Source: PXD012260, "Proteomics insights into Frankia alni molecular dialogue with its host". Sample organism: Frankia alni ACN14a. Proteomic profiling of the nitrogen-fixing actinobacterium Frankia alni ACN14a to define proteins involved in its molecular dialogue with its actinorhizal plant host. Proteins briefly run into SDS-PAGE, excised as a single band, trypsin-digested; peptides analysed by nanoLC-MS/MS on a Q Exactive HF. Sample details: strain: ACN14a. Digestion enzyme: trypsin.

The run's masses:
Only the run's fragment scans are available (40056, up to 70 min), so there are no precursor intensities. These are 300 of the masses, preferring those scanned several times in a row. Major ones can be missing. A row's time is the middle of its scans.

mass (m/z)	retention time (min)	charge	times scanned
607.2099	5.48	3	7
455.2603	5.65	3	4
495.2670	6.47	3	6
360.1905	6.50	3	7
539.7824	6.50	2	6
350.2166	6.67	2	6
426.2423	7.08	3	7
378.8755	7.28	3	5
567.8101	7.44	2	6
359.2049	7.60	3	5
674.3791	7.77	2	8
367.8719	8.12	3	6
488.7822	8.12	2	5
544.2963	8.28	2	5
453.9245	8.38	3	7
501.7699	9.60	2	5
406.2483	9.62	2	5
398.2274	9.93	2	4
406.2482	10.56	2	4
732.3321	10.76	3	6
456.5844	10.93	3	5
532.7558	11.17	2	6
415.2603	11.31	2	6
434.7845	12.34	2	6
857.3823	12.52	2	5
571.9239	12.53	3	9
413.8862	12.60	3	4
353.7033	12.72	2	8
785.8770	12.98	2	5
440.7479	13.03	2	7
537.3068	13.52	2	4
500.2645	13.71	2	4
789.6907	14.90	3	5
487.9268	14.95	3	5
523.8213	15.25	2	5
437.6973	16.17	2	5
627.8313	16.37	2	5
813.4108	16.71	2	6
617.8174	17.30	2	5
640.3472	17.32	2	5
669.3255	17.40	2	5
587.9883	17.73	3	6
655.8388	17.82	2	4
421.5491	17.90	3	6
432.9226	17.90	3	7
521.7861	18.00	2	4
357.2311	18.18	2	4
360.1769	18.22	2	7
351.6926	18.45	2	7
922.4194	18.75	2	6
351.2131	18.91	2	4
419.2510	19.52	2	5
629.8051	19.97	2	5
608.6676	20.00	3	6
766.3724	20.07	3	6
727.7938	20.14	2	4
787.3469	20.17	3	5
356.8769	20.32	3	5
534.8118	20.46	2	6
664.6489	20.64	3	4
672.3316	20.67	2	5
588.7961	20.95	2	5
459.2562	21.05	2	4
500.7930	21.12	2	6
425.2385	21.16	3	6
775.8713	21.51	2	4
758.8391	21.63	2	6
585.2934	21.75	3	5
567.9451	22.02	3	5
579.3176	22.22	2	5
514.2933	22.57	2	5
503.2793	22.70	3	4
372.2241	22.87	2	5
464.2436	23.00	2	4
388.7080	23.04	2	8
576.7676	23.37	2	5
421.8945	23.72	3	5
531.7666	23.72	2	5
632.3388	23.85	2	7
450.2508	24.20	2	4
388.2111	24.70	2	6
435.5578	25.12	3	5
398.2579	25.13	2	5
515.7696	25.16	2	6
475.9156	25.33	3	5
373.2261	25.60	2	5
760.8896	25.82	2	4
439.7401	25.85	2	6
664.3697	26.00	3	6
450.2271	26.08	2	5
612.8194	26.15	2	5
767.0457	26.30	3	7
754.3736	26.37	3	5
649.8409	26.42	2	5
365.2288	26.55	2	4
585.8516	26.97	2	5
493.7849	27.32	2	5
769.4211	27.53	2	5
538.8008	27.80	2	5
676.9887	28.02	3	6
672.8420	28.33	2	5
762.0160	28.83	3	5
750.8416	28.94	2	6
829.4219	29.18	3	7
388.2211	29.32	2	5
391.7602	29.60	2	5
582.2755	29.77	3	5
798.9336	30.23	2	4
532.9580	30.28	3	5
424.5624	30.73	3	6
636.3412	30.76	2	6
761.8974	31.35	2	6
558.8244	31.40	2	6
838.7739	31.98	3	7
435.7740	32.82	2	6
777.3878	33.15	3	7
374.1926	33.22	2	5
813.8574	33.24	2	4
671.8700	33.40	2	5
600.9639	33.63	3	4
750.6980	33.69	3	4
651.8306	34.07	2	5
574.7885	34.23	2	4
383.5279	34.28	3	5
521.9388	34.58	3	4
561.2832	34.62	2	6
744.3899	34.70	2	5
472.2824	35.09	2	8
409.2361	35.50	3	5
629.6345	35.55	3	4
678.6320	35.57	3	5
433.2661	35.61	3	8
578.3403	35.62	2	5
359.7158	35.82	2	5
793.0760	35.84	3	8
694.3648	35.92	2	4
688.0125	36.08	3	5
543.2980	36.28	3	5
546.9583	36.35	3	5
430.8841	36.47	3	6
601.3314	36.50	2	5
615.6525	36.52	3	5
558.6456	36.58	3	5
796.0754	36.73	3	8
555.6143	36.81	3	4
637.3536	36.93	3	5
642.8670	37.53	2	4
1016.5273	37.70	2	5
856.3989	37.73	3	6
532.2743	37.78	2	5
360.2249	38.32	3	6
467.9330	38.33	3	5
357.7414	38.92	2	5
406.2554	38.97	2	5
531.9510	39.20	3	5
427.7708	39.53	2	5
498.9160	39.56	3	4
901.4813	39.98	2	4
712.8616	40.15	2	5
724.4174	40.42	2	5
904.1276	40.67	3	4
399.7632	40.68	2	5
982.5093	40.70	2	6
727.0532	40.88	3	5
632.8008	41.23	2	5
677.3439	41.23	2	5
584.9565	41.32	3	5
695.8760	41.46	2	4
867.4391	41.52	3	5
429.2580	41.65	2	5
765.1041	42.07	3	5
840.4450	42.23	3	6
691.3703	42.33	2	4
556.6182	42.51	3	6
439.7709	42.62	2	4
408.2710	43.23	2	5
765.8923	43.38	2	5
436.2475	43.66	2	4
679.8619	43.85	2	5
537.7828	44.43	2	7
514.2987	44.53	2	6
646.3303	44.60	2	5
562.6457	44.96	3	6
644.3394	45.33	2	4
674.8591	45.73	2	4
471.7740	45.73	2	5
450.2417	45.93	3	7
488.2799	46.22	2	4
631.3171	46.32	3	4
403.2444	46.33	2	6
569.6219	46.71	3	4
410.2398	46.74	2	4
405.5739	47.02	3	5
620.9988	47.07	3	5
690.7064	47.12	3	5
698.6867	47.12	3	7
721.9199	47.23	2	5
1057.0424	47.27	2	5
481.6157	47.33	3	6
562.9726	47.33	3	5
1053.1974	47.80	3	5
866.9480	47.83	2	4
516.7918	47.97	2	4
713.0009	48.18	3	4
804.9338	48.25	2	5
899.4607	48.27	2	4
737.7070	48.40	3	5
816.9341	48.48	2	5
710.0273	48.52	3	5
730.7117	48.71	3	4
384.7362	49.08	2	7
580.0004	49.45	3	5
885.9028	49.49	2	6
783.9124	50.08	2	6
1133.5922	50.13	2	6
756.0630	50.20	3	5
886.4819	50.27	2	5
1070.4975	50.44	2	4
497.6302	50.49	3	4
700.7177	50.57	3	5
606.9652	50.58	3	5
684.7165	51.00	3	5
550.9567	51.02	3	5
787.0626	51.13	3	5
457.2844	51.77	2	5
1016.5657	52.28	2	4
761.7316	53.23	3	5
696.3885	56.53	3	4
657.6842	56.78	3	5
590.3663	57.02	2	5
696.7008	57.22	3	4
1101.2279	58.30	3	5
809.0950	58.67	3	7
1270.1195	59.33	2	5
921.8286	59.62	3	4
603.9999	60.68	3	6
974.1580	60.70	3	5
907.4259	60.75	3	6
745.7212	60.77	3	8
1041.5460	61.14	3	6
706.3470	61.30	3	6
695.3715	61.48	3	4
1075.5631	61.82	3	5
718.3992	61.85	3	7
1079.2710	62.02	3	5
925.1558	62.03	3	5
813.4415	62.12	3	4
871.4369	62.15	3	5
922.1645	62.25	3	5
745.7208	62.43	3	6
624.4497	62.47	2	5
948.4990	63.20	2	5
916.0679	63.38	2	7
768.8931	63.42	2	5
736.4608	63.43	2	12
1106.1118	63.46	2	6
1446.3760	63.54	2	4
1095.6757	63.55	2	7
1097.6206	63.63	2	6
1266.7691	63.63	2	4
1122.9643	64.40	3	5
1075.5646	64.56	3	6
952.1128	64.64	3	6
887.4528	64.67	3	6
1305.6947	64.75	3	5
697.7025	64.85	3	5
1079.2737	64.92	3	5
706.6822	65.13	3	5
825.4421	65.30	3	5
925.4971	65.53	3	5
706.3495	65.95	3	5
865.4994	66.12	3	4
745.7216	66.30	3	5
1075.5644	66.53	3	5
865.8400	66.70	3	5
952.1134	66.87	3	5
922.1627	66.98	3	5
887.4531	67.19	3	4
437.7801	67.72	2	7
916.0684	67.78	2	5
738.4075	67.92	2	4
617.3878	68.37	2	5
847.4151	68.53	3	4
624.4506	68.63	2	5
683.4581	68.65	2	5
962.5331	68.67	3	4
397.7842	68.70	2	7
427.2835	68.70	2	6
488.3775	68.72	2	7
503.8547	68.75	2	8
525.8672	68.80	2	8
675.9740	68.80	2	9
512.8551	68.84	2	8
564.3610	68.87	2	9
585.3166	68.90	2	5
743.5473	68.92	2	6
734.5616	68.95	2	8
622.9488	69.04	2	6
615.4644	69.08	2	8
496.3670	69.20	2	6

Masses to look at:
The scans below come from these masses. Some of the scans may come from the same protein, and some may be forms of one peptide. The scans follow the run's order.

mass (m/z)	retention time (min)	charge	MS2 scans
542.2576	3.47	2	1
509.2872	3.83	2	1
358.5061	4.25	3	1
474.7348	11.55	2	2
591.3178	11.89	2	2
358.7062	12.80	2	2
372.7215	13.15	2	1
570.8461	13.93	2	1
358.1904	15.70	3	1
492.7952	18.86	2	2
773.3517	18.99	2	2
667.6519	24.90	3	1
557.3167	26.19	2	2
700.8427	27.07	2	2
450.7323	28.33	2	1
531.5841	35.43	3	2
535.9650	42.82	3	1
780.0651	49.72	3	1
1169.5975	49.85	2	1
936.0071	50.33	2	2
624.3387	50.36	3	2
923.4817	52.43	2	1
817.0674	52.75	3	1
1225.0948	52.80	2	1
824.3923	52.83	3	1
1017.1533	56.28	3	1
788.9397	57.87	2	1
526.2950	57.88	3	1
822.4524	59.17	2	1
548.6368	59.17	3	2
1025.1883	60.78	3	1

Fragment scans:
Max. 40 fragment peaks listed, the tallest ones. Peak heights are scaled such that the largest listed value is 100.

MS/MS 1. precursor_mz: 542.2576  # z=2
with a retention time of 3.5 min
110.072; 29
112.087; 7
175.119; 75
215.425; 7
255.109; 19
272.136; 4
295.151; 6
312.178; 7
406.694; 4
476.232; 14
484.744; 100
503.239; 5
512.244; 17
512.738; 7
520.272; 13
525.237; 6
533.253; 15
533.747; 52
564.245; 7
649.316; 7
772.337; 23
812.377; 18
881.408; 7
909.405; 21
Proposed peptide: DRYEAHHR (0.99)
Source protein: ATP-dependent protease, Hsp 100, part of multi-chaperone system with DnaK, DnaJ, and GrpE (clpB, Q0RB85)
Annotation: 484.744 [y7(2+)], 175.119 [y1], 533.747 [parent-NH3(2+)], 110.072 [Imm-H], 772.337 [b6], 255.109 [b2-NH3], 812.377 [y6], 533.253 [parent-H2O(2+)], 476.232 [y7-NH3(2+)], 520.272 [y4], 564.245 [b4], 112.087 [Imm-R-NH3], 312.178 [y2], 649.316 [y5], 295.151 [y2-NH3], 272.136 [b2], 406.694 [y6(2+)]

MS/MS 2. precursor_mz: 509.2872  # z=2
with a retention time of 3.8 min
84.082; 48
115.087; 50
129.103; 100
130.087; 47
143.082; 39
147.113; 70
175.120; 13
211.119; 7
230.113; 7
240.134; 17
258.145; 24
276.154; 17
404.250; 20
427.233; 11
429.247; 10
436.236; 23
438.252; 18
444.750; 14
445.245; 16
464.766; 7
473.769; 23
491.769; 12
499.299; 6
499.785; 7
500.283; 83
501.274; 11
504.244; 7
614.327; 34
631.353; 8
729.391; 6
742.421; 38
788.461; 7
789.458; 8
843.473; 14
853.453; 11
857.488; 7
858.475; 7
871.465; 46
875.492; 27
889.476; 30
Proposed peptide: AASLRDKEK (0.99)
Source protein: ATP-dependent protease, Hsp 100, part of multi-chaperone system with DnaK, DnaJ, and GrpE (clpB, Q0RB85)
Annotation: 129.103 [y1-H2O], 500.283 [parent-H2O(2+)], 147.113 [y1], 115.087 [a2], 84.082 [Imm-K-NH3], 130.087 [y1-NH3], 871.465 [b8], 143.082 [b2], 742.421 [b7], 614.327 [b6], 875.492 [y7], 258.145 [y2-H2O], 436.236 [b8(2+)], 473.769 [y8(2+)], 404.250 [y3], 438.252 [y7(2+)], 276.154 [y2], 843.473 [a8], 427.233 [b8-H2O(2+)], 853.453 [b8-H2O], 429.247 [y7-H2O(2+)], 858.475 [y7-NH3], 857.488 [y7-H2O], 464.766 [y8-H2O(2+)], 788.461 [y6], 230.113 [b3], 499.299 [b5]

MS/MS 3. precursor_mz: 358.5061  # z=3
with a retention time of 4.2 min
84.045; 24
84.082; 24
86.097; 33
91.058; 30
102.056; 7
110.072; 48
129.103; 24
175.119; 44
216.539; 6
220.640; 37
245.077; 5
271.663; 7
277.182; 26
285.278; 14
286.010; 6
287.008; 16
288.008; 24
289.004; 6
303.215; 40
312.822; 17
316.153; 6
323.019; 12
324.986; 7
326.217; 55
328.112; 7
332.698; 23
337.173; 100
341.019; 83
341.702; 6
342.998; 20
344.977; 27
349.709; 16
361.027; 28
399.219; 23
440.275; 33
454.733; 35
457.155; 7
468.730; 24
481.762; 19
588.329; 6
Proposed peptide: M(+15.99)EDELHKR (0.99)
Source protein: ATP-dependent protease, Hsp 100, part of multi-chaperone system with DnaK, DnaJ, and GrpE (clpB, Q0RB85)
Annotation: 337.173 [parent-CH4SO(3+)], 110.072 [Imm-H], 175.119 [y1], 303.215 [y2], 220.640 [y3(2+)], 454.733 [y7-H2O(2+)], 440.275 [y3], 86.097 [Imm-L/I], 277.182 [y4(2+)], 84.045 [Imm-E-H2O], 84.082 [Imm-K-NH3], 399.219 [y6(2+)], 332.698 [y5-H2O(2+)], 102.056 [Imm-E], 457.155 [b4-CH4SO], 328.112 [b3-CH4SO], 341.702 [y5(2+)]

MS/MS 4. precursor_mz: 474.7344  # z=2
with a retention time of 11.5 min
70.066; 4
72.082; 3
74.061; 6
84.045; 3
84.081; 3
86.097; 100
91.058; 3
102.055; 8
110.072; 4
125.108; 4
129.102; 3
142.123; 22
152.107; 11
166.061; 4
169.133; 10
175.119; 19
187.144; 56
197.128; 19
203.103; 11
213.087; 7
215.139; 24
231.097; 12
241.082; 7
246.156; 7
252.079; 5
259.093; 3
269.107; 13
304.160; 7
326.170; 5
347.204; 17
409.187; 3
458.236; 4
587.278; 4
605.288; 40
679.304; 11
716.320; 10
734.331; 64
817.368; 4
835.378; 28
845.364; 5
Proposed peptide: LTEEETAR (0.99)
Source protein: ATP-dependent protease, Hsp 100, part of multi-chaperone system with DnaK, DnaJ, and GrpE (clpB, Q0RB85)
Annotation: 86.097 [Imm-L/I], 734.331 [y6], 187.144 [a2], 605.288 [y5], 835.378 [y7], 215.139 [b2], 175.119 [y1], 197.128 [b2-H2O], 347.204 [y3], 231.097 [internal TE], 203.103 [internal TE-CO], 716.320 [y6-H2O], 102.055 [Imm-E], 246.156 [y2], 241.082 [internal EE-H2O], 213.087 [internal TE-H2O], 74.061 [Imm-T], 326.170 [b3-H2O], 458.236 [y4-H2O], 817.368 [y7-H2O], 587.278 [y5-H2O], 84.045 [Imm-E-H2O], 259.093 [internal EE], 409.187 [y7-H2O(2+)]

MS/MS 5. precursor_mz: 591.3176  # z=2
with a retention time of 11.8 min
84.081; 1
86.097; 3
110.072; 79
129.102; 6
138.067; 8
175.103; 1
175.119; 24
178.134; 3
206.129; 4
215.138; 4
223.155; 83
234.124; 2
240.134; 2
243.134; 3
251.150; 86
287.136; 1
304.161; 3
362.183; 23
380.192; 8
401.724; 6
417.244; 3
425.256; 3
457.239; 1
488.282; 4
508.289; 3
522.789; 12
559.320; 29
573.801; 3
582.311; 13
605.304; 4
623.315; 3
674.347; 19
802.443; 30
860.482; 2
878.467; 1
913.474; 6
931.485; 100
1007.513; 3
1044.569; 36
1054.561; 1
Proposed peptide: HLEKDAALER (0.99)
Source protein: ATP-dependent protease, Hsp 100, part of multi-chaperone system with DnaK, DnaJ, and GrpE (clpB, Q0RB85)
Annotation: 931.485 [y8], 251.150 [b2], 223.155 [a2], 110.072 [Imm-H], 1044.569 [y9], 802.443 [y7], 559.320 [y5], 175.119 [y1], 362.183 [b3-H2O], 674.347 [y6], 582.311 [parent-H2O(2+)], 522.789 [y9(2+)], 380.192 [b3], 913.474 [y8-H2O], 401.724 [y7(2+)], 488.282 [y4], 215.138 [internal LE-CO], 605.304 [b5-H2O], 86.097 [Imm-L/I], 1007.513 [b9], 623.315 [b5], 304.161 [y2], 417.244 [y3], 243.134 [internal LE], 508.289 [b4], 457.239 [y8-H2O(2+)], 878.467 [b8], 84.081 [Imm-K-NH3], 287.136 [y2-NH3]

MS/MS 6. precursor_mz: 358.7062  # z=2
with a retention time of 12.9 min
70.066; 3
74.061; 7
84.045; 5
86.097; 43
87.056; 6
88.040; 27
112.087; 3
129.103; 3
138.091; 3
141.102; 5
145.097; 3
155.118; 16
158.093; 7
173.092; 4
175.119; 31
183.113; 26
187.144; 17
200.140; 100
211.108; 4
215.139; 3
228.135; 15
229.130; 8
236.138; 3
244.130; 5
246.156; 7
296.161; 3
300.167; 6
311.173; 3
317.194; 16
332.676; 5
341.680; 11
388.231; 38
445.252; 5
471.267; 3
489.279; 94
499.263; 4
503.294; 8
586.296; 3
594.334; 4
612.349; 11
Proposed peptide: NLTAAAR (0.99)
Source protein: ATP-dependent protease, Hsp 100, part of multi-chaperone system with DnaK, DnaJ, and GrpE (clpB, Q0RB85)
Annotation: 200.140 [a2], 489.279 [y5], 86.097 [Imm-L/I], 388.231 [y4], 175.119 [y1], 187.144 [internal LT-CO], 317.194 [y3], 228.135 [b2], 229.130 [y2-NH3], 158.093 [y1-NH3], 74.061 [Imm-T], 246.156 [y2], 87.056 [a1], 300.167 [y3-NH3], 244.130 [internal TAA], 211.108 [b2-NH3], 173.092 [internal TA], 471.267 [y5-H2O], 311.173 [b3-H2O], 215.139 [internal LT], 112.087 [Imm-R-NH3], 236.138 [y5-H2O(2+)], 145.097 [internal TA-CO]

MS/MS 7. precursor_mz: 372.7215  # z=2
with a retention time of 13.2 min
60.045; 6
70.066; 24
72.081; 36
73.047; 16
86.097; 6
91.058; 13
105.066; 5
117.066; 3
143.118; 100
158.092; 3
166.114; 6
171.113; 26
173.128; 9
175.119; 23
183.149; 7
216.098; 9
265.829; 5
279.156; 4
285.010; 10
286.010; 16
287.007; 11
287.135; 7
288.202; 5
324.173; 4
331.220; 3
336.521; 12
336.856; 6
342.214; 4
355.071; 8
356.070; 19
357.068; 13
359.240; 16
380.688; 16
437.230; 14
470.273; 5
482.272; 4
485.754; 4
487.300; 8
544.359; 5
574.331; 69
Proposed peptide: AVSQAIR (0.99)
Source protein: ATP-dependent protease, Hsp 100, part of multi-chaperone system with DnaK, DnaJ, and GrpE (clpB, Q0RB85)
Annotation: 143.118 [a2], 574.331 [y5], 72.081 [Imm-V], 171.113 [b2], 175.119 [y1], 359.240 [y3], 216.098 [internal SQ], 487.300 [y4], 287.135 [internal SQA], 60.045 [Imm-S], 86.097 [Imm-L/I], 288.202 [y2], 470.273 [y4-NH3], 279.156 [y5-NH3(2+)], 342.214 [y3-NH3], 158.092 [y1-NH3]

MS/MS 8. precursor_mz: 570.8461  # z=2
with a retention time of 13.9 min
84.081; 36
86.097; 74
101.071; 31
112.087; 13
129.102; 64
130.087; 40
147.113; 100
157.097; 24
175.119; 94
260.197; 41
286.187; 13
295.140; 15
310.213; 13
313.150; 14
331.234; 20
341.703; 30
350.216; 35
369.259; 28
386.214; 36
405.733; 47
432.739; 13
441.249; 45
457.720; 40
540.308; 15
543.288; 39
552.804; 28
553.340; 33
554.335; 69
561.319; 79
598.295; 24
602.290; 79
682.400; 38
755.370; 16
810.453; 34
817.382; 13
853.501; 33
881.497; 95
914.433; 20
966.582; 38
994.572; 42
Proposed peptide: RVIGQQQAIK (0.99)
Source protein: ATP-dependent protease, Hsp 100, part of multi-chaperone system with DnaK, DnaJ, and GrpE (clpB, Q0RB85)
Annotation: 147.113 [y1], 881.497 [b8], 86.097 [Imm-L/I], 554.335 [b5], 129.102 [y1-H2O], 405.733 [b7(2+)], 441.249 [b8(2+)], 994.572 [b9], 260.197 [y2], 130.087 [y1-NH3], 966.582 [a9], 682.400 [b6], 84.081 [Imm-K-NH3], 810.453 [b7], 853.501 [a8], 101.071 [Imm-Q], 341.703 [b6(2+)], 369.259 [b3], 331.234 [y3], 432.739 [b8-NH3(2+)], 112.087 [Imm-R-NH3]

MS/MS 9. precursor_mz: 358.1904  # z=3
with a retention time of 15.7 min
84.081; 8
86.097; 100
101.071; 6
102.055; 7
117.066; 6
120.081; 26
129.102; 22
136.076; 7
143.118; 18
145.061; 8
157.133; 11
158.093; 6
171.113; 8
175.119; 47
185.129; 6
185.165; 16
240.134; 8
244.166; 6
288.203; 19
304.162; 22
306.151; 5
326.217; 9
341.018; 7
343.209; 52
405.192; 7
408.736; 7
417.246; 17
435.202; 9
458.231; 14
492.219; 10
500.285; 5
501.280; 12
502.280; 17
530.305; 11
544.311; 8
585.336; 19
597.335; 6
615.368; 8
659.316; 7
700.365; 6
Proposed peptide: RM(+15.99)TAPPDLR (0.99)
Source protein: ATP-dependent protease, Hsp 100, part of multi-chaperone system with DnaK, DnaJ, and GrpE (clpB, Q0RB85)
Annotation: 86.097 [Imm-L/I], 175.119 [y1], 288.203 [y2], 405.192 [b3], 158.093 [y1-NH3], 597.335 [y5], 500.285 [y4]

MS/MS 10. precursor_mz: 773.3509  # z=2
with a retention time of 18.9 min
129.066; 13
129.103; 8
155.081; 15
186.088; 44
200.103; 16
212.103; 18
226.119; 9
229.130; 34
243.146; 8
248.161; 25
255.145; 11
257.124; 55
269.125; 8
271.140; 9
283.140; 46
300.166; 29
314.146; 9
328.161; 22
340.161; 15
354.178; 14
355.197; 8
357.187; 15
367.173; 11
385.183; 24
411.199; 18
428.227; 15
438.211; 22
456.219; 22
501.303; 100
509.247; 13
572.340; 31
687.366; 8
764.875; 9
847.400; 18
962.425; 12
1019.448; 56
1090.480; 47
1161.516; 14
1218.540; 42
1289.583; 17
Proposed peptide: AGGAAGAAGDC(+57.02)DAPGVTK (0.99)
Source protein: Leucine-binding protein domain-containing protein (FRAAL3800, Q0RJ69)
Annotation: 501.303 [y5], 1019.448 [y10], 257.124 [b4], 1090.480 [y11], 186.088 [b3], 1218.540 [y13], 229.130 [a4], 572.340 [y6], 300.166 [a5], 248.161 [y2], 385.183 [b6], 438.211 [b7-H2O], 328.161 [b5], 456.219 [b7], 847.400 [y8], 1289.583 [y14], 200.103 [internal GAA], 357.187 [a6], 428.227 [a7], 155.081 [internal PG], 1161.516 [y12], 129.066 [b2], 509.247 [b8-H2O], 962.425 [y9], 367.173 [b6-H2O], 271.140 [internal AAGA], 226.119 [internal APG], 129.103 [y1-H2O], 355.197 [internal PGVT], 687.366 [y7]

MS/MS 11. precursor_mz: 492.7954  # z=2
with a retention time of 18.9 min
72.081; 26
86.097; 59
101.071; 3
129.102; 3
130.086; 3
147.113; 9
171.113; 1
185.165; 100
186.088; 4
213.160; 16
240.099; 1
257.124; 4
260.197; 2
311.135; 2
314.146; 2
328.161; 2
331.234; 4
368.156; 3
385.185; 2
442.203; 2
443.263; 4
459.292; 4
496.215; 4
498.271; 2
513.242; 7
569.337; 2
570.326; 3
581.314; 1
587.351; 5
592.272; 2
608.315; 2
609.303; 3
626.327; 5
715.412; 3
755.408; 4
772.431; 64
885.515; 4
Against scan 8, this peptide measures about 156.10 Da lighter. Shared peaks include that scan's y1, y2 and y3. Moved by the same mass: that scan's b3 to 213.160 (b2 here).
Proposed peptide: VIGQQQAIK (0.99)
Source protein: ATP-dependent protease, Hsp 100, part of multi-chaperone system with DnaK, DnaJ, and GrpE (clpB, Q0RB85)
Annotation: 185.165 [a2], 772.431 [y7], 86.097 [Imm-L/I], 72.081 [Imm-V], 213.160 [b2], 147.113 [y1], 587.351 [y5], 443.263 [y8(2+)], 755.408 [y7-NH3], 331.234 [y3], 459.292 [y4], 186.088 [internal GQ], 257.124 [internal QQ], 885.515 [y8], 101.071 [Imm-Q], 129.102 [y1-H2O], 130.086 [y1-NH3], 570.326 [y5-NH3], 715.412 [y6], 314.146 [internal GQQ], 260.197 [y2], 385.185 [internal QQQ], 442.203 [internal GQQQ], 328.161 [internal QQA], 171.113 [internal IG]

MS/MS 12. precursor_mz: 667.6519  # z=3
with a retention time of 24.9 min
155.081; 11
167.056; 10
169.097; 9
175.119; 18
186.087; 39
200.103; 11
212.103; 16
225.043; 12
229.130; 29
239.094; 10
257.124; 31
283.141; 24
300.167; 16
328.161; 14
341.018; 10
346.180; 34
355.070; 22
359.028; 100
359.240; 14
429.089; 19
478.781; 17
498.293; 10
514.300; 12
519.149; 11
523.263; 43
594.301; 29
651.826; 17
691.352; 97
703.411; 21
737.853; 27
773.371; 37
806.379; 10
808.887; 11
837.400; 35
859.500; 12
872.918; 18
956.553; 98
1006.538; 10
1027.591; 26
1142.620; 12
Compared with scan 10, this peptide measures about 455.25 Da heavier. Shared peaks include scan 10's b3, b4 and b5. Shifted by that mass: scan 10's y2 to 703.411 (y6 here), y5 to 956.553 (y9 here), y6 to 1027.591 (y10 here), y7 to 1142.620 (y11 here).
Proposed peptide: AGGAAGAAGDC(+57.02)DAPGVTKDAIR (0.99)
Source protein: Leucine-binding protein domain-containing protein (FRAAL3800, Q0RJ69)
Annotation: 956.553 [y9], 186.087 [b3], 773.371 [y15(2+)], 837.400 [y17(2+)], 257.124 [b4], 229.130 [a4], 737.853 [y14(2+)], 1027.591 [y10], 703.411 [y6], 175.119 [y1], 872.918 [y18(2+)], 651.826 [y12(2+)], 478.781 [y9(2+)], 300.167 [a5], 359.240 [y3], 328.161 [b5], 859.500 [y8], 514.300 [y10(2+)], 1142.620 [y11], 200.103 [internal GAA], 808.887 [y16(2+)], 155.081 [internal PG], 169.097 [internal AP]

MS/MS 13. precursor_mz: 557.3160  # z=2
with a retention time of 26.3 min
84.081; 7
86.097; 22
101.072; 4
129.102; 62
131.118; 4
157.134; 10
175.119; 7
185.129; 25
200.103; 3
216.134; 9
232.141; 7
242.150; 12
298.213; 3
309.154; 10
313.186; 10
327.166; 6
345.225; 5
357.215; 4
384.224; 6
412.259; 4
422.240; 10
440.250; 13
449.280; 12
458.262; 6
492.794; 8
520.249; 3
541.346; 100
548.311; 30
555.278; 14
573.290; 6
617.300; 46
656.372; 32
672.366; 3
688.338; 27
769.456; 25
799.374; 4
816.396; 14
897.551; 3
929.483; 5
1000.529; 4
Proposed peptide: ESKLDPVIGR (0.99)
Source protein: ATP-dependent protease, Hsp 100, part of multi-chaperone system with DnaK, DnaJ, and GrpE (clpB, Q0RB85)
Annotation: 541.346 [y5], 656.372 [y6], 548.311 [parent-H2O(2+)], 769.456 [y7], 86.097 [Imm-L/I], 555.278 [b5-H2O], 440.250 [b4-H2O], 449.280 [y8(2+)], 216.134 [internal SK], 492.794 [y9(2+)], 175.119 [y1], 232.141 [y2], 84.081 [Imm-K-NH3], 573.290 [b5], 458.262 [b4], 327.166 [b3-H2O], 345.225 [y3], 357.215 [internal KLD], 897.551 [y8]
Probable co-eluting peptide: IALQAPSGSNR/2 at m/z 557.31, with 185.129 [b2], 298.213 [b3], 520.249 [y5], 617.300 [y6], 688.338 [y7], 816.396 [y8], 929.483 [y9]

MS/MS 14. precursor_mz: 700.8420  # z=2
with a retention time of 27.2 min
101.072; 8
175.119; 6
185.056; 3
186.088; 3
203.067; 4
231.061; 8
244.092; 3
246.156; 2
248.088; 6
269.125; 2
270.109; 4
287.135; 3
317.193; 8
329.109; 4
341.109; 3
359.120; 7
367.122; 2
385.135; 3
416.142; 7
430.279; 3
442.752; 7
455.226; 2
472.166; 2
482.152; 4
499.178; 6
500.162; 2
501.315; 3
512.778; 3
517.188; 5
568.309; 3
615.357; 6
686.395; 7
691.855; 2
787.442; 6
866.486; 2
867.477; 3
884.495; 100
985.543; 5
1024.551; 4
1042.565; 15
Proposed peptide: DDQGTPTANAIAAR (0.99)
Source protein: Leucine-binding protein domain-containing protein (FRAAL3800, Q0RJ69)
Annotation: 884.495 [y9], 1042.565 [y11], 101.072 [Imm-Q], 231.061 [b2], 317.193 [y3], 416.142 [b4], 686.395 [y7], 359.120 [b3], 442.752 [y9(2+)], 499.178 [b5-H2O], 615.357 [y6], 787.442 [y8], 175.119 [y1], 985.543 [y10], 517.188 [b5], 1024.551 [y11-H2O], 203.067 [a2], 512.778 [y11-H2O(2+)], 568.309 [internal PTANAI], 244.092 [internal DQ], 341.109 [b3-H2O], 430.279 [y4], 867.477 [y9-NH3], 501.315 [y5], 287.135 [internal QGT], 186.088 [internal QG], 455.226 [internal PTANA], 269.125 [internal QGT-H2O], 246.156 [y2], 500.162 [b5-NH3], 866.486 [y9-H2O]

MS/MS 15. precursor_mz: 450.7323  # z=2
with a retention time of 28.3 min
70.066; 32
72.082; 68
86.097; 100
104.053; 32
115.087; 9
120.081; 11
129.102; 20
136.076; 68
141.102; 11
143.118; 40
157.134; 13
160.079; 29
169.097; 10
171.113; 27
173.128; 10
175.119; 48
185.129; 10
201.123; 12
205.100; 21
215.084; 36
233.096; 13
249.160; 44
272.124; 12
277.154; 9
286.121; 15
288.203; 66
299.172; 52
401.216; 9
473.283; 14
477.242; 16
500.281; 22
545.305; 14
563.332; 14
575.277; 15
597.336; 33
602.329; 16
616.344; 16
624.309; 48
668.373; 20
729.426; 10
Compared with scan 9, the neutral mass is about 172.10 Da lighter. Shared peaks include that scan's y1, y2, y4 and y5. Moved by the same mass: that scan's b3 to 233.096 (b2 here).
Proposed peptide: MTAPPDLR (0.99)
Source protein: ATP-dependent protease, Hsp 100, part of multi-chaperone system with DnaK, DnaJ, and GrpE (clpB, Q0RB85)
Annotation: 86.097 [Imm-L/I], 288.203 [y2], 299.172 [y5(2+)], 175.119 [y1], 215.084 [b2-H2O], 597.336 [y5], 70.066 [Imm-P], 104.053 [Imm-M], 500.281 [y4], 205.100 [a2], 668.373 [y6], 286.121 [b3-H2O], 233.096 [b2], 141.102 [internal AP-CO], 169.097 [internal AP]

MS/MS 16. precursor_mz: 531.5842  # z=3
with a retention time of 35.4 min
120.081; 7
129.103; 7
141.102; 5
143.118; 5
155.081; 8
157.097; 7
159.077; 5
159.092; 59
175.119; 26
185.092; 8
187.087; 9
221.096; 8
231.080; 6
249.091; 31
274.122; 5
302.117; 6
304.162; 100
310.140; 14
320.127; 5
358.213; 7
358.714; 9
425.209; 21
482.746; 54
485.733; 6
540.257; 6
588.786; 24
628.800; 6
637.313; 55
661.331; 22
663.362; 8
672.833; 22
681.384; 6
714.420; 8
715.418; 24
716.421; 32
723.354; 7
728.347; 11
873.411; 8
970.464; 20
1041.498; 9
Proposed peptide: M(+15.99)TAPPDLREFDER (0.99)
Source protein: ATP-dependent protease, Hsp 100, part of multi-chaperone system with DnaK, DnaJ, and GrpE (clpB, Q0RB85)
Annotation: 304.162 [y2], 637.313 [y10(2+)], 482.746 [y7(2+)], 249.091 [b2], 175.119 [y1], 588.786 [y9(2+)], 672.833 [y11(2+)], 425.209 [y10(3+)], 310.140 [internal PPD], 185.092 [b2-CH4SO], 221.096 [a2], 120.081 [Imm-F], 723.354 [y12(2+)], 628.800 [y10-NH3(2+)], 302.117 [b3-H2O], 231.080 [b2-H2O], 540.257 [y8(2+)], 320.127 [b3]

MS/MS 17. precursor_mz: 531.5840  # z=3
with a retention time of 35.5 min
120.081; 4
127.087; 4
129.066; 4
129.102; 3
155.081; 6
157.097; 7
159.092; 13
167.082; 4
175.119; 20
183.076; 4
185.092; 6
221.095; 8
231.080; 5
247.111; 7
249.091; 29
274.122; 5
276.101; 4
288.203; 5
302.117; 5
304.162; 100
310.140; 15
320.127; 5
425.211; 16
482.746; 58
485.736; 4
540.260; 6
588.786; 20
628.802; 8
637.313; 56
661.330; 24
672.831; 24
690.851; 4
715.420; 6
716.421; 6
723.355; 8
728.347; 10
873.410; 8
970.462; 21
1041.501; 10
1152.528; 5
The same precursor as scan 16 and at about the same time. The peaks in common include scan 16's y2, y7(2+), y8(2+), y9(2+), y10(2+), y10(3+), y11(2+) and y12(2+).
Proposed peptide: M(+15.99)TAPPDLREFDER (0.99)
Source protein: ATP-dependent protease, Hsp 100, part of multi-chaperone system with DnaK, DnaJ, and GrpE (clpB, Q0RB85)
Annotation: 304.162 [y2], 482.746 [y7(2+)], 637.313 [y10(2+)], 249.091 [b2], 672.831 [y11(2+)], 175.119 [y1], 588.786 [y9(2+)], 425.211 [y10(3+)], 310.140 [internal PPD], 221.095 [a2], 628.802 [y10-NH3(2+)], 723.355 [y12(2+)], 185.092 [b2-CH4SO], 540.260 [y8(2+)], 320.127 [b3], 302.117 [b3-H2O], 231.080 [b2-H2O], 120.081 [Imm-F]

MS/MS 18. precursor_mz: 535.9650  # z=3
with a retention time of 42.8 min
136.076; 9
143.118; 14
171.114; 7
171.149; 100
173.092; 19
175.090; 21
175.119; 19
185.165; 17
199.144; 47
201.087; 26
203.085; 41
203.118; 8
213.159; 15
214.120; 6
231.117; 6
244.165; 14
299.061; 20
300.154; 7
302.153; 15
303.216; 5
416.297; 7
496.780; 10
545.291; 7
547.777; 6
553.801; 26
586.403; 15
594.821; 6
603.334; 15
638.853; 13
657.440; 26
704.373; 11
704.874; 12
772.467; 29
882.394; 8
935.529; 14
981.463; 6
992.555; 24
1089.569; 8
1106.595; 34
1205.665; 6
Proposed peptide: VVMAVNGYDAGLLKR (0.99)
Source protein: Leucine-binding protein domain-containing protein (FRAAL3800, Q0RJ69)
Annotation: 171.149 [a2], 199.144 [b2], 203.085 [internal MA], 1106.595 [y10], 772.467 [y7], 657.440 [y6], 553.801 [y10(2+)], 992.555 [y9], 175.090 [internal MA-CO], 175.119 [y1], 302.153 [internal VMA], 586.403 [y5], 603.334 [y11(2+)], 143.118 [internal AV-CO], 935.529 [y8], 638.853 [y12(2+)], 704.874 [y13(2+) iso1], 704.373 [y13(2+)], 496.780 [y9(2+)], 136.076 [Imm-Y], 1089.569 [y10-NH3], 416.297 [y3], 545.291 [y10-NH3(2+)], 171.114 [internal AV], 1205.665 [y11], 214.120 [internal VN], 594.821 [y11-NH3(2+)], 231.117 [internal VM], 303.216 [y2]

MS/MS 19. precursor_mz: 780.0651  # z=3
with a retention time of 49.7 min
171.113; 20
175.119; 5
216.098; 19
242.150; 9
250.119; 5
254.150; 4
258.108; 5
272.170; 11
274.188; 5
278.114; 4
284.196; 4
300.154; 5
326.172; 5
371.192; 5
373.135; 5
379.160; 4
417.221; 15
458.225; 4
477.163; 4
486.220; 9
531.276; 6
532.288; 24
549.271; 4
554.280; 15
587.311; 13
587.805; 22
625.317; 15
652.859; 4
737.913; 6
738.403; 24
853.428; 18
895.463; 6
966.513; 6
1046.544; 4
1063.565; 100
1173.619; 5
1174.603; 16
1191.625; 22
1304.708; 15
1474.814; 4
Proposed peptide: AVTNYDAEGLIQPIDIAHGQGR (0.99)
Source protein: Leucine-binding protein domain-containing protein (FRAAL3800, Q0RJ69)
Annotation: 1063.565 [y10], 532.288 [y10(2+)], 738.403 [y7], 587.805 [y11-NH3(2+)], 1191.625 [y11], 171.113 [b2], 216.098 [internal TN], 853.428 [y8], 1174.603 [y11-NH3], 625.317 [y6], 554.280 [y5], 1304.708 [y12], 417.221 [y4], 587.311 [y11-H2O(2+)], 242.150 [internal IQ], 966.513 [y9], 737.913 [y14(2+)], 895.463 [y17(2+)], 326.172 [internal PID], 1173.619 [y11-H2O], 175.119 [y1], 371.192 [internal AEGL], 300.154 [internal EGL], 373.135 [internal DAEG], 258.108 [internal AEG], 250.119 [internal NY-CO], 379.160 [internal TNY], 549.271 [b5], 1474.814 [y14], 284.196 [internal GLI], 278.114 [internal NY], 254.150 [b3-H2O], 652.859 [y12(2+)], 1046.544 [y10-NH3]

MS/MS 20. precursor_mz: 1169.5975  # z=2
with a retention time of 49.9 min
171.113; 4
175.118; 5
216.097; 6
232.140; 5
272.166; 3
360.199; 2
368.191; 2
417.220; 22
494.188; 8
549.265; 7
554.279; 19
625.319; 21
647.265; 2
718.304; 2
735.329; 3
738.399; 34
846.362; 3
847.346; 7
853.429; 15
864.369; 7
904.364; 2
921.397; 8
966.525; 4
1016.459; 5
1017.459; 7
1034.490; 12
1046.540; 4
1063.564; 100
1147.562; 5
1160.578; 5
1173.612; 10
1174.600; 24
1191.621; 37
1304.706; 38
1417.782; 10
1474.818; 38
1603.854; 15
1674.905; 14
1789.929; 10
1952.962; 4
Same neutral mass as scan 19, in a different charge state and at about the same time. Shared peaks include that scan's y6, y7, y8, y9, y10, y11, y12 and y14.
Proposed peptide: AVTNYDAEGLIQPIDIAHGQGR (0.99)
Source protein: Leucine-binding protein domain-containing protein (FRAAL3800, Q0RJ69)
Annotation: 1063.564 [y10], 1304.706 [y12], 1474.818 [y14], 1191.621 [y11], 738.399 [y7], 1174.600 [y11-NH3], 417.220 [y4], 625.319 [y6], 554.279 [y5], 1603.854 [y15], 853.429 [y8], 1674.905 [y16], 1034.490 [b10], 1789.929 [y17], 1417.782 [y13], 1173.612 [y11-H2O], 494.188 [internal TNYD], 921.397 [b9], 549.265 [b5], 864.369 [b8], 1017.459 [b10-NH3], 847.346 [b8-NH3], 216.097 [internal TN], 1147.562 [b11], 175.118 [y1], 232.140 [y2], 1016.459 [b10-H2O], 1160.578 [parent-H2O(2+)], 1952.962 [y18], 171.113 [b2], 1046.540 [y10-NH3], 966.525 [y9], 846.362 [b8-H2O], 735.329 [b7], 360.199 [y3], 368.191 [b4-H2O], 647.265 [b6-NH3], 904.364 [b9-NH3], 718.304 [b7-NH3]

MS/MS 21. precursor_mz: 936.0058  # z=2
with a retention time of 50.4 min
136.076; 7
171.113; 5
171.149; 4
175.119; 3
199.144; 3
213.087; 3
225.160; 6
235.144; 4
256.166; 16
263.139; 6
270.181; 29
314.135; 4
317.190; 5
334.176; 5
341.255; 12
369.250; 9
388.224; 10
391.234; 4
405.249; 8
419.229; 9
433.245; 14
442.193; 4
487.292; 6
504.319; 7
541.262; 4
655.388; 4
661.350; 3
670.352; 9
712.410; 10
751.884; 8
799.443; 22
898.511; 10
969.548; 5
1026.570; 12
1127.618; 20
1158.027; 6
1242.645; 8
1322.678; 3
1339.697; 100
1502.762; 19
Proposed peptide: IGVVYPDTGAVSGPLQAAR (0.99)
Source protein: Leucine-binding protein domain-containing protein (FRAAL3800, Q0RJ69)
Annotation: 1339.697 [y14], 270.181 [b3], 799.443 [y8], 1127.618 [y12], 1502.762 [y15], 256.166 [internal GVV], 1026.570 [y11], 341.255 [a4], 712.410 [y7], 898.511 [y9], 369.250 [b4], 670.352 [y14(2+)], 419.229 [internal GVVY], 751.884 [y15(2+)], 1242.645 [y13], 136.076 [Imm-Y], 263.139 [internal VY], 171.113 [b2], 317.190 [y3], 969.548 [y10], 235.144 [internal VY-CO], 541.262 [internal PDTGAV], 442.193 [internal PDTGA], 655.388 [y6], 314.135 [internal PDT], 171.149 [internal VV-CO], 213.087 [internal PD], 175.119 [y1], 199.144 [internal VV], 1322.678 [y14-NH3], 661.350 [y14-H2O(2+)]

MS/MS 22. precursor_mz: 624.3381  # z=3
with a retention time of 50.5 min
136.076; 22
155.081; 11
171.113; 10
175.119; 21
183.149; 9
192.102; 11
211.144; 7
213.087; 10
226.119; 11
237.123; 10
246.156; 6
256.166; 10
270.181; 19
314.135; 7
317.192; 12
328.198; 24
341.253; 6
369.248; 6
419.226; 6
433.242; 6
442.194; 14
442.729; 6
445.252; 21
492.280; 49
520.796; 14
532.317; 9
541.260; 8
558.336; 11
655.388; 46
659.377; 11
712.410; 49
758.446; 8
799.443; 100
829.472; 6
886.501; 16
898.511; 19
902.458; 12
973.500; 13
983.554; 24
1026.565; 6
Same neutral mass as scan 21, at another charge and at about the same time. The peaks in common include scan 21's b4, y1, y3, y6, y7, y8, y9 and y11.
Proposed peptide: IGVVYPDTGAVSGPLQAAR (0.99)
Source protein: Leucine-binding protein domain-containing protein (FRAAL3800, Q0RJ69)
Annotation: 799.443 [y8], 712.410 [y7], 655.388 [y6], 328.198 [y6(2+)], 136.076 [Imm-Y], 175.119 [y1], 445.252 [y4], 270.181 [b3], 898.511 [y9], 442.194 [internal PDTGA], 973.500 [b10], 317.192 [y3], 902.458 [b9], 155.081 [internal GP], 558.336 [y5], 256.166 [internal GVV], 171.113 [b2], 213.087 [internal PD], 532.317 [b5], 183.149 [internal PL-CO], 541.260 [internal PDTGAV], 314.135 [internal PDT], 211.144 [internal PL], 341.253 [a4], 419.226 [internal GVVY], 369.248 [b4], 1026.565 [y11], 246.156 [y2]

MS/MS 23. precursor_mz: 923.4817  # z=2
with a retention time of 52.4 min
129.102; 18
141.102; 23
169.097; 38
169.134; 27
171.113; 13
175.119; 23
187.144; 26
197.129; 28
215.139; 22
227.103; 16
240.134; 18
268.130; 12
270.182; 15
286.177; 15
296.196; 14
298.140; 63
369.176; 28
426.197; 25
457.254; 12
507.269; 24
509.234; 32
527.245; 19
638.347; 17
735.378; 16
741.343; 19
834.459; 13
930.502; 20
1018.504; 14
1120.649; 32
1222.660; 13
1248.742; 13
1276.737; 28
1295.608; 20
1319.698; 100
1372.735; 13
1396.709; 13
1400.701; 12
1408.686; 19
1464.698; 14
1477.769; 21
Proposed peptide: APAEGTPSTSLVLDQFGR (0.90)
Source protein: ATP-dependent protease, Hsp 100, part of multi-chaperone system with DnaK, DnaJ, and GrpE (clpB, Q0RB85)
Annotation: 1319.698 [y12], 298.140 [internal PAE], 169.097 [b2], 509.234 [b6-H2O], 369.176 [b4], 426.197 [b5], 507.269 [y4], 175.119 [y1], 141.102 [a2], 1477.769 [y14], 930.502 [y8-NH3], 527.245 [b6], 240.134 [b3], 735.378 [y6], 1222.660 [y11], 834.459 [y7]

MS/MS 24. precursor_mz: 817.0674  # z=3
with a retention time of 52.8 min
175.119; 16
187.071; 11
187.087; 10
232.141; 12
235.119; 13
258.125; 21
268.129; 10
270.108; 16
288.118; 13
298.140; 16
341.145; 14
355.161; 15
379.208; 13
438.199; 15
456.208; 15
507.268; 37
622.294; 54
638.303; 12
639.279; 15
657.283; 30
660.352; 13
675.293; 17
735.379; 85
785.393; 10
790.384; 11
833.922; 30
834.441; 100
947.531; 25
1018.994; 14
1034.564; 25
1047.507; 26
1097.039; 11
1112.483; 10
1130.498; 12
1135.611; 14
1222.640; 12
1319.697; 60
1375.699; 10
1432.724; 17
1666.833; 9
Against scan 23, this peptide measures about 603.23 Da heavier. The peaks in common include that scan's y1, y4, y6, y7, y11 and y12. Shifted by that mass: scan 23's b6 to 1130.498 (b13 here).
Proposed peptide: GETATSGAPAEGTPSTSLVLDQFGR (0.99)
Source protein: ATP-dependent protease, Hsp 100, part of multi-chaperone system with DnaK, DnaJ, and GrpE (clpB, Q0RB85)
Annotation: 834.441 [y7], 735.379 [y6], 1319.697 [y12], 622.294 [y5], 507.268 [y4], 657.283 [b8-H2O], 1034.564 [y9], 947.531 [y8], 675.293 [b8], 175.119 [y1], 298.140 [internal PAE], 270.108 [b3-H2O], 456.208 [internal PAEGT], 355.161 [internal PAEG], 341.145 [b4-H2O], 1135.611 [y10], 379.208 [y3], 288.118 [b3], 660.352 [y12(2+)], 232.141 [y2], 1222.640 [y11], 1130.498 [b13], 187.071 [b2], 1112.483 [b13-H2O]

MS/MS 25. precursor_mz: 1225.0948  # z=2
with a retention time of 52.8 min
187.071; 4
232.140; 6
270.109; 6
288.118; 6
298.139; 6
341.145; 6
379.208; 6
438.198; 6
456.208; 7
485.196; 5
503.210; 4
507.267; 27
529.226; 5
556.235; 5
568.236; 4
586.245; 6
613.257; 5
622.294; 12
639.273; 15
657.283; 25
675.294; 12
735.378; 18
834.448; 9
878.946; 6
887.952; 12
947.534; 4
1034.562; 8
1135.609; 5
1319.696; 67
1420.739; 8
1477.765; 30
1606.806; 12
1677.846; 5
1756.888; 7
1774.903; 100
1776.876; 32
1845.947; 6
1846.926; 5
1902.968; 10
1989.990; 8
The same neutral mass as scan 24, in a different charge state and at about the same time. Recurring here: that scan's y4, y5, y6, y7, y8, y9, y10 and y12.
Proposed peptide: GETATSGAPAEGTPSTSLVLDQFGR (0.99)
Source protein: ATP-dependent protease, Hsp 100, part of multi-chaperone system with DnaK, DnaJ, and GrpE (clpB, Q0RB85)
Annotation: 1774.903 [y17], 1319.696 [y12], 1477.765 [y14], 507.267 [y4], 657.283 [b8-H2O], 735.378 [y6], 1606.806 [y15], 622.294 [y5], 887.952 [y17(2+)], 675.294 [b8], 1902.968 [y19], 834.448 [y7], 1989.990 [y20], 1420.739 [y13], 1034.562 [y9], 1756.888 [y17-H2O], 456.208 [internal PAEGT], 232.140 [y2], 341.145 [b4-H2O], 288.118 [b3], 298.139 [internal PAE], 586.245 [b7-H2O], 270.109 [b3-H2O], 878.946 [y17-H2O(2+)], 1845.947 [y18], 379.208 [y3], 529.226 [b6-H2O], 1135.609 [y10], 1677.846 [y16], 947.534 [y8], 187.071 [b2]

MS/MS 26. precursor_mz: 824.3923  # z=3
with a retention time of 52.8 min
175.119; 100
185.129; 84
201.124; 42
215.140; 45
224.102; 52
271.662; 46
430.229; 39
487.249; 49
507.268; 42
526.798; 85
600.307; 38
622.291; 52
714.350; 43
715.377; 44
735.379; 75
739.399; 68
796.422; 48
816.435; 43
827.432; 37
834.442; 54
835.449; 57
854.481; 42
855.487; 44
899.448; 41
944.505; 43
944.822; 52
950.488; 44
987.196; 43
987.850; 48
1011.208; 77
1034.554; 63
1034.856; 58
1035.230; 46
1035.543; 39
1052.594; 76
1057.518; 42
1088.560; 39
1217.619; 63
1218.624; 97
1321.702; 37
Proposed peptide: GETATSGAPAEGTPSTSLVLDQFGR and a sodium ion in place of a proton (+21.982 Da), position not fixed by the fragments (0.40)
Source protein: ATP-dependent protease, Hsp 100, part of multi-chaperone system with DnaK, DnaJ, and GrpE (clpB, Q0RB85), if the peptide is right
Annotation: 175.119 [y1], 735.379 [y6], 739.399 [y14(2+)], 1034.554 [y9], 835.449 [y7 iso1], 834.442 [y7], 622.291 [y5], 816.435 [y7-H2O], 507.268 [y4]

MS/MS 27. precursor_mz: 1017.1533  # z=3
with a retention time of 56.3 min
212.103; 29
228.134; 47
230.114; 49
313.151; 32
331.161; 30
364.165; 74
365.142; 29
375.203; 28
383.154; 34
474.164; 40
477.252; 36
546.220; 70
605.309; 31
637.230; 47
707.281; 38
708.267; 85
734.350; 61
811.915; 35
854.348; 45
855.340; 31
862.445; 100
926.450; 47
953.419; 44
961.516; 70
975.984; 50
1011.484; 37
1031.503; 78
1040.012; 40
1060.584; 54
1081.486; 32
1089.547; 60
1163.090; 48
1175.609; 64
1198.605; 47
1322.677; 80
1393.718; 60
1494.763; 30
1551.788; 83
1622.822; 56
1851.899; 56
Proposed peptide: QTTC(+57.02)YAFVQVNDAGTAFDVVKEQLC(+57.02)GK (0.99)
Source protein: Leucine-binding protein domain-containing protein (FRAAL3800, Q0RJ69)
Annotation: 862.445 [y7], 708.267 [b6-NH3], 1551.788 [y14], 1322.677 [y11], 1031.503 [y19-NH3(2+)], 364.165 [y3], 961.516 [y8], 1175.609 [y10], 734.350 [y6], 1089.547 [y20(2+)], 1393.718 [y12], 1851.899 [y17], 1622.822 [y15], 1060.584 [y9], 975.984 [y18(2+)], 230.114 [b2], 1163.090 [y21(2+)], 228.134 [internal VQ], 926.450 [y17(2+)], 1198.605 [y22(2+)], 637.230 [b5-NH3], 854.348 [b7-H2O], 953.419 [b8-H2O], 474.164 [b4-NH3], 1040.012 [y19(2+)], 707.281 [b6-H2O], 1011.484 [parent-NH3(3+)], 477.252 [y4], 811.915 [y15(2+)], 1081.486 [b9-H2O], 313.151 [b3-H2O], 605.309 [y5], 855.340 [b7-NH3], 1494.763 [y13], 331.161 [b3], 212.103 [b2-H2O], 375.203 [internal FVQ]

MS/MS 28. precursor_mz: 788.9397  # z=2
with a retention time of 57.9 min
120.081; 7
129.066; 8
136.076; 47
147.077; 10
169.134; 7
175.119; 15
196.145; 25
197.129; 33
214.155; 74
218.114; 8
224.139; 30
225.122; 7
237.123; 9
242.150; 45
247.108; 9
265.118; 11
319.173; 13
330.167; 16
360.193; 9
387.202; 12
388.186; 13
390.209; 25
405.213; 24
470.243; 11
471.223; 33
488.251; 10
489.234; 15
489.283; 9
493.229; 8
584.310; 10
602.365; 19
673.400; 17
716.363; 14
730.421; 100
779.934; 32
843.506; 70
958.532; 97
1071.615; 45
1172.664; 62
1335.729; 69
Proposed peptide: QLYTLDLGALVAGSR (0.99)
Source protein: ATP-dependent protease, Hsp 100, part of multi-chaperone system with DnaK, DnaJ, and GrpE (clpB, Q0RB85)
Annotation: 730.421 [y8], 958.532 [y10], 214.155 [a2], 843.506 [y9], 1335.729 [y13], 1172.664 [y12], 136.076 [Imm-Y], 1071.615 [y11], 242.150 [b2], 779.934 [parent-H2O(2+)], 224.139 [b2-H2O], 390.209 [y4], 405.213 [b3], 602.365 [y6], 673.400 [y7], 330.167 [internal TLD], 175.119 [y1], 489.234 [b4-NH3], 716.363 [b6-H2O], 388.186 [b3-NH3], 319.173 [y3], 387.202 [b3-H2O], 265.118 [internal YT], 488.251 [b4-H2O], 489.283 [y5], 247.108 [internal YT-H2O], 237.123 [internal YT-CO], 493.229 [internal YTLD], 129.066 [internal GA], 225.122 [b2-NH3]

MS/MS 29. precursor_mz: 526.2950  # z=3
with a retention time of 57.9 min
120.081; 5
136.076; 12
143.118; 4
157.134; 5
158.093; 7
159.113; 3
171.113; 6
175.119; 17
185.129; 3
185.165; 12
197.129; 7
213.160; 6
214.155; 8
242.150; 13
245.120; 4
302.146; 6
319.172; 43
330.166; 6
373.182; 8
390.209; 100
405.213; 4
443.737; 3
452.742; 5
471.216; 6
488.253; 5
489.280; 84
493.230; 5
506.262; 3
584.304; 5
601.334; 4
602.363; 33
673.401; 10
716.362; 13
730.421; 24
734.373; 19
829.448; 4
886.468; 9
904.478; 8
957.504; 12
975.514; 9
Same neutral mass as scan 28, at another charge and at about the same time. Recurring here: that scan's b3, y1, y3, y4, y5, y6, y7 and y8.
Proposed peptide: QLYTLDLGALVAGSR (0.99)
Source protein: ATP-dependent protease, Hsp 100, part of multi-chaperone system with DnaK, DnaJ, and GrpE (clpB, Q0RB85)
Annotation: 390.209 [y4], 489.280 [y5], 319.172 [y3], 602.363 [y6], 730.421 [y8], 734.373 [b6], 175.119 [y1], 716.362 [b6-H2O], 242.150 [b2], 957.504 [b9-H2O], 136.076 [Imm-Y], 185.165 [internal LV-CO], 673.401 [y7], 975.514 [b9], 886.468 [b8-H2O], 373.182 [y4-NH3], 904.478 [b8], 214.155 [a2], 158.093 [y1-NH3], 213.160 [internal LV], 302.146 [y3-NH3], 330.166 [internal TLD], 171.113 [internal LG], 488.253 [b4-H2O], 493.230 [internal YTLD], 157.134 [internal AL-CO], 601.334 [b5-H2O], 405.213 [b3], 143.118 [internal LG-CO], 829.448 [b7-H2O], 185.129 [internal AL], 506.262 [b4]

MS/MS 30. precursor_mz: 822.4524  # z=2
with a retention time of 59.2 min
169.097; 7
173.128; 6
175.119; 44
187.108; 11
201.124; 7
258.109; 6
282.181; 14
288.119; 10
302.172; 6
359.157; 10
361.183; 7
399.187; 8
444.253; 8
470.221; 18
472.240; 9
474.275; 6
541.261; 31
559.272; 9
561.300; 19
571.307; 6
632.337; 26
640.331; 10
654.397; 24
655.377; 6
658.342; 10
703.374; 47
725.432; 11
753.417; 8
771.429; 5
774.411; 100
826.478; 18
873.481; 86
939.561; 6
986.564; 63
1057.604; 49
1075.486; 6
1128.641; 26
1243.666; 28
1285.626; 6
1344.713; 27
Proposed peptide: VSITDAALVAAASLADR (0.99)
Source protein: ATP-dependent protease, Hsp 100, part of multi-chaperone system with DnaK, DnaJ, and GrpE (clpB, Q0RB85)
Annotation: 774.411 [y8], 873.481 [y9], 986.564 [y10], 1057.604 [y11], 703.374 [y7], 175.119 [y1], 1243.666 [y13], 1344.713 [y14], 1128.641 [y12], 632.337 [y6], 561.300 [y5], 282.181 [b3-H2O], 187.108 [b2], 359.157 [internal TDAA], 640.331 [b7-H2O], 288.119 [internal TDA], 658.342 [b7], 753.417 [b8-H2O], 201.124 [internal SI], 361.183 [y3], 169.097 [b2-H2O], 302.172 [internal SIT], 258.109 [internal DAA], 173.128 [internal SI-CO], 771.429 [b8]
Probable co-eluting peptide: FHTFALAGDDPLLMLTAPIPATR/3 at m/z 823.44, with 654.397 [y6], 725.432 [y7], 826.478 [y8], 939.561 [y9], 1075.486 [b10], 1285.626 [b12]

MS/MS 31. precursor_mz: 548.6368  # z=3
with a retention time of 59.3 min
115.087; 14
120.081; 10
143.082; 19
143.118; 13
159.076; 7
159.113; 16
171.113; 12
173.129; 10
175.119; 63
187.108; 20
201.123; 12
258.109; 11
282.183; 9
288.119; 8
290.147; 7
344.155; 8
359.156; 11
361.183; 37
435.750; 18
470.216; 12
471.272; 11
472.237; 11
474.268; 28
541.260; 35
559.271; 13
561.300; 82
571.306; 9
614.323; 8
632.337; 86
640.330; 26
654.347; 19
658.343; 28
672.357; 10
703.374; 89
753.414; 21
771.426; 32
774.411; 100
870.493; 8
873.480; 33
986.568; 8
Same neutral mass as scan 30, in a different charge state and at about the same time. Recurring here: that scan's y1, y3, y5, y6, y7, y8, y9 and y10.
Proposed peptide: VSITDAALVAAASLADR (0.99)
Source protein: ATP-dependent protease, Hsp 100, part of multi-chaperone system with DnaK, DnaJ, and GrpE (clpB, Q0RB85)
Annotation: 774.411 [y8], 703.374 [y7], 632.337 [y6], 561.300 [y5], 175.119 [y1], 361.183 [y3], 873.480 [y9], 771.426 [b8], 474.268 [y4], 658.343 [b7], 640.330 [b7-H2O], 753.414 [b8-H2O], 187.108 [b2], 143.082 [internal AA], 159.113 [a2], 115.087 [internal AA-CO], 143.118 [internal VA-CO], 171.113 [internal VA], 201.123 [internal SI], 359.156 [internal TDAA], 258.109 [internal DAA], 173.129 [internal SI-CO], 282.183 [b3-H2O], 986.568 [y10], 614.323 [y6-H2O], 870.493 [b9], 288.119 [internal TDA], 344.155 [y3-NH3], 290.147 [y2], 159.076 [internal AS]

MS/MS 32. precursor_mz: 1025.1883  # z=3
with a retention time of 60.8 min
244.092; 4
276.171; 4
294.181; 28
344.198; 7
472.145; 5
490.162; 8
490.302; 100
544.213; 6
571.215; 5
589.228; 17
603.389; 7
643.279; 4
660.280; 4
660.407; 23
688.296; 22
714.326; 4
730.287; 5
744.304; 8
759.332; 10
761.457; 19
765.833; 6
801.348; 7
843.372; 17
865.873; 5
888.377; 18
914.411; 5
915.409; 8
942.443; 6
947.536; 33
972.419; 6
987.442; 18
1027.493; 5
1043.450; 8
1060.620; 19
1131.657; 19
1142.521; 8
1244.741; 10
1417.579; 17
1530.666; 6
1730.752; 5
Proposed peptide: AGDMDVVAEVGDEEIAEVLAIWTGIPVFK (0.99)
Source protein: ATP-dependent protease, Hsp 100, part of multi-chaperone system with DnaK, DnaJ, and GrpE (clpB, Q0RB85)
Annotation: 490.302 [y4], 947.536 [y8], 294.181 [y2], 660.407 [y6], 688.296 [b7], 761.457 [y7], 1131.657 [y10], 1060.620 [y9], 987.442 [b10], 888.377 [b9], 589.228 [b6], 1417.579 [b14], 1244.741 [y11], 759.332 [b8], 490.162 [b5], 344.198 [internal PVF], 603.389 [y5], 1530.666 [b15], 1730.752 [b17], 472.145 [b5-H2O], 571.215 [b6-H2O], 276.171 [y2-H2O], 244.092 [b3]

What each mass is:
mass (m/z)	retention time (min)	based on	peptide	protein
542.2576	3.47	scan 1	DRYEAHHR	clpB
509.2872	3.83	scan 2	AASLRDKEK	clpB
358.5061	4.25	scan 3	M(+15.99)EDELHKR	clpB
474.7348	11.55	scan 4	LTEEETAR	clpB
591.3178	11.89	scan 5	HLEKDAALER	clpB
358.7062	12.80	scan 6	NLTAAAR	clpB
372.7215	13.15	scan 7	AVSQAIR	clpB
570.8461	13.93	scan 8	RVIGQQQAIK	clpB
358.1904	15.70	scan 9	RM(+15.99)TAPPDLR	clpB
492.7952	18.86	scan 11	VIGQQQAIK	clpB
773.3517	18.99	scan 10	AGGAAGAAGDC(+57.02)DAPGVTK	Leucine-binding protein domain-containing protein (Q0RJ69)
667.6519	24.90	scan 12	AGGAAGAAGDC(+57.02)DAPGVTKDAIR	Leucine-binding protein domain-containing protein (Q0RJ69)
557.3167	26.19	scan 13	ESKLDPVIGR	clpB
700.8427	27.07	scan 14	DDQGTPTANAIAAR	Leucine-binding protein domain-containing protein (Q0RJ69)
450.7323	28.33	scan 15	MTAPPDLR	clpB
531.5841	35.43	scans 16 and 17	M(+15.99)TAPPDLREFDER	clpB
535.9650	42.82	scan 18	VVMAVNGYDAGLLKR	Leucine-binding protein domain-containing protein (Q0RJ69)
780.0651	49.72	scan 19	AVTNYDAEGLIQPIDIAHGQGR	Leucine-binding protein domain-containing protein (Q0RJ69)
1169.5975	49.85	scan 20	AVTNYDAEGLIQPIDIAHGQGR	Leucine-binding protein domain-containing protein (Q0RJ69)
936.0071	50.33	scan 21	IGVVYPDTGAVSGPLQAAR	Leucine-binding protein domain-containing protein (Q0RJ69)
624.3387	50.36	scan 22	IGVVYPDTGAVSGPLQAAR	Leucine-binding protein domain-containing protein (Q0RJ69)
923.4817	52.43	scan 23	APAEGTPSTSLVLDQFGR	clpB
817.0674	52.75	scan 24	GETATSGAPAEGTPSTSLVLDQFGR	clpB
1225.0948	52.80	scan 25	GETATSGAPAEGTPSTSLVLDQFGR	clpB
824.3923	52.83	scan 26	GETATSGAPAEGTPSTSLVLDQFGR with a sodium ion in place of a proton (+21.982 Da); the site is not settled (only a guess)	clpB, if the peptide is right
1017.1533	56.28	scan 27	QTTC(+57.02)YAFVQVNDAGTAFDVVKEQLC(+57.02)GK	Leucine-binding protein domain-containing protein (Q0RJ69)
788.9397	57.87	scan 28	QLYTLDLGALVAGSR	clpB
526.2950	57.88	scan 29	QLYTLDLGALVAGSR	clpB
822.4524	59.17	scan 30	VSITDAALVAAASLADR	clpB
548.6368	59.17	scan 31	VSITDAALVAAASLADR	clpB
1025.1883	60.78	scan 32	AGDMDVVAEVGDEEIAEVLAIWTGIPVFK	clpB

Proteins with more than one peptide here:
- Scans 1, 2, 3, 4, 5, 6, 7, 8, 9, 11, 13, 15, 16, 17, 23, 24, 25, 28, 29, 30, 31 and 32: 18 peptides of ATP-dependent protease, Hsp 100, part of multi-chaperone system with DnaK, DnaJ, and GrpE (clpB, Q0RB85). These scans cover residues 149-190, 243-257, 328-337, 361-385, 411-424, 444-452, 467-503 and 507-530 of its 834 residues. Scan 26 may belong here too.
- Scans 10, 12, 14, 18, 19, 20, 21, 22 and 27: 7 peptides of Leucine-binding protein domain-containing protein (FRAAL3800, Q0RJ69). These scans cover residues 25-65, 92-105, 260-274 and 352-400 of its 404 residues.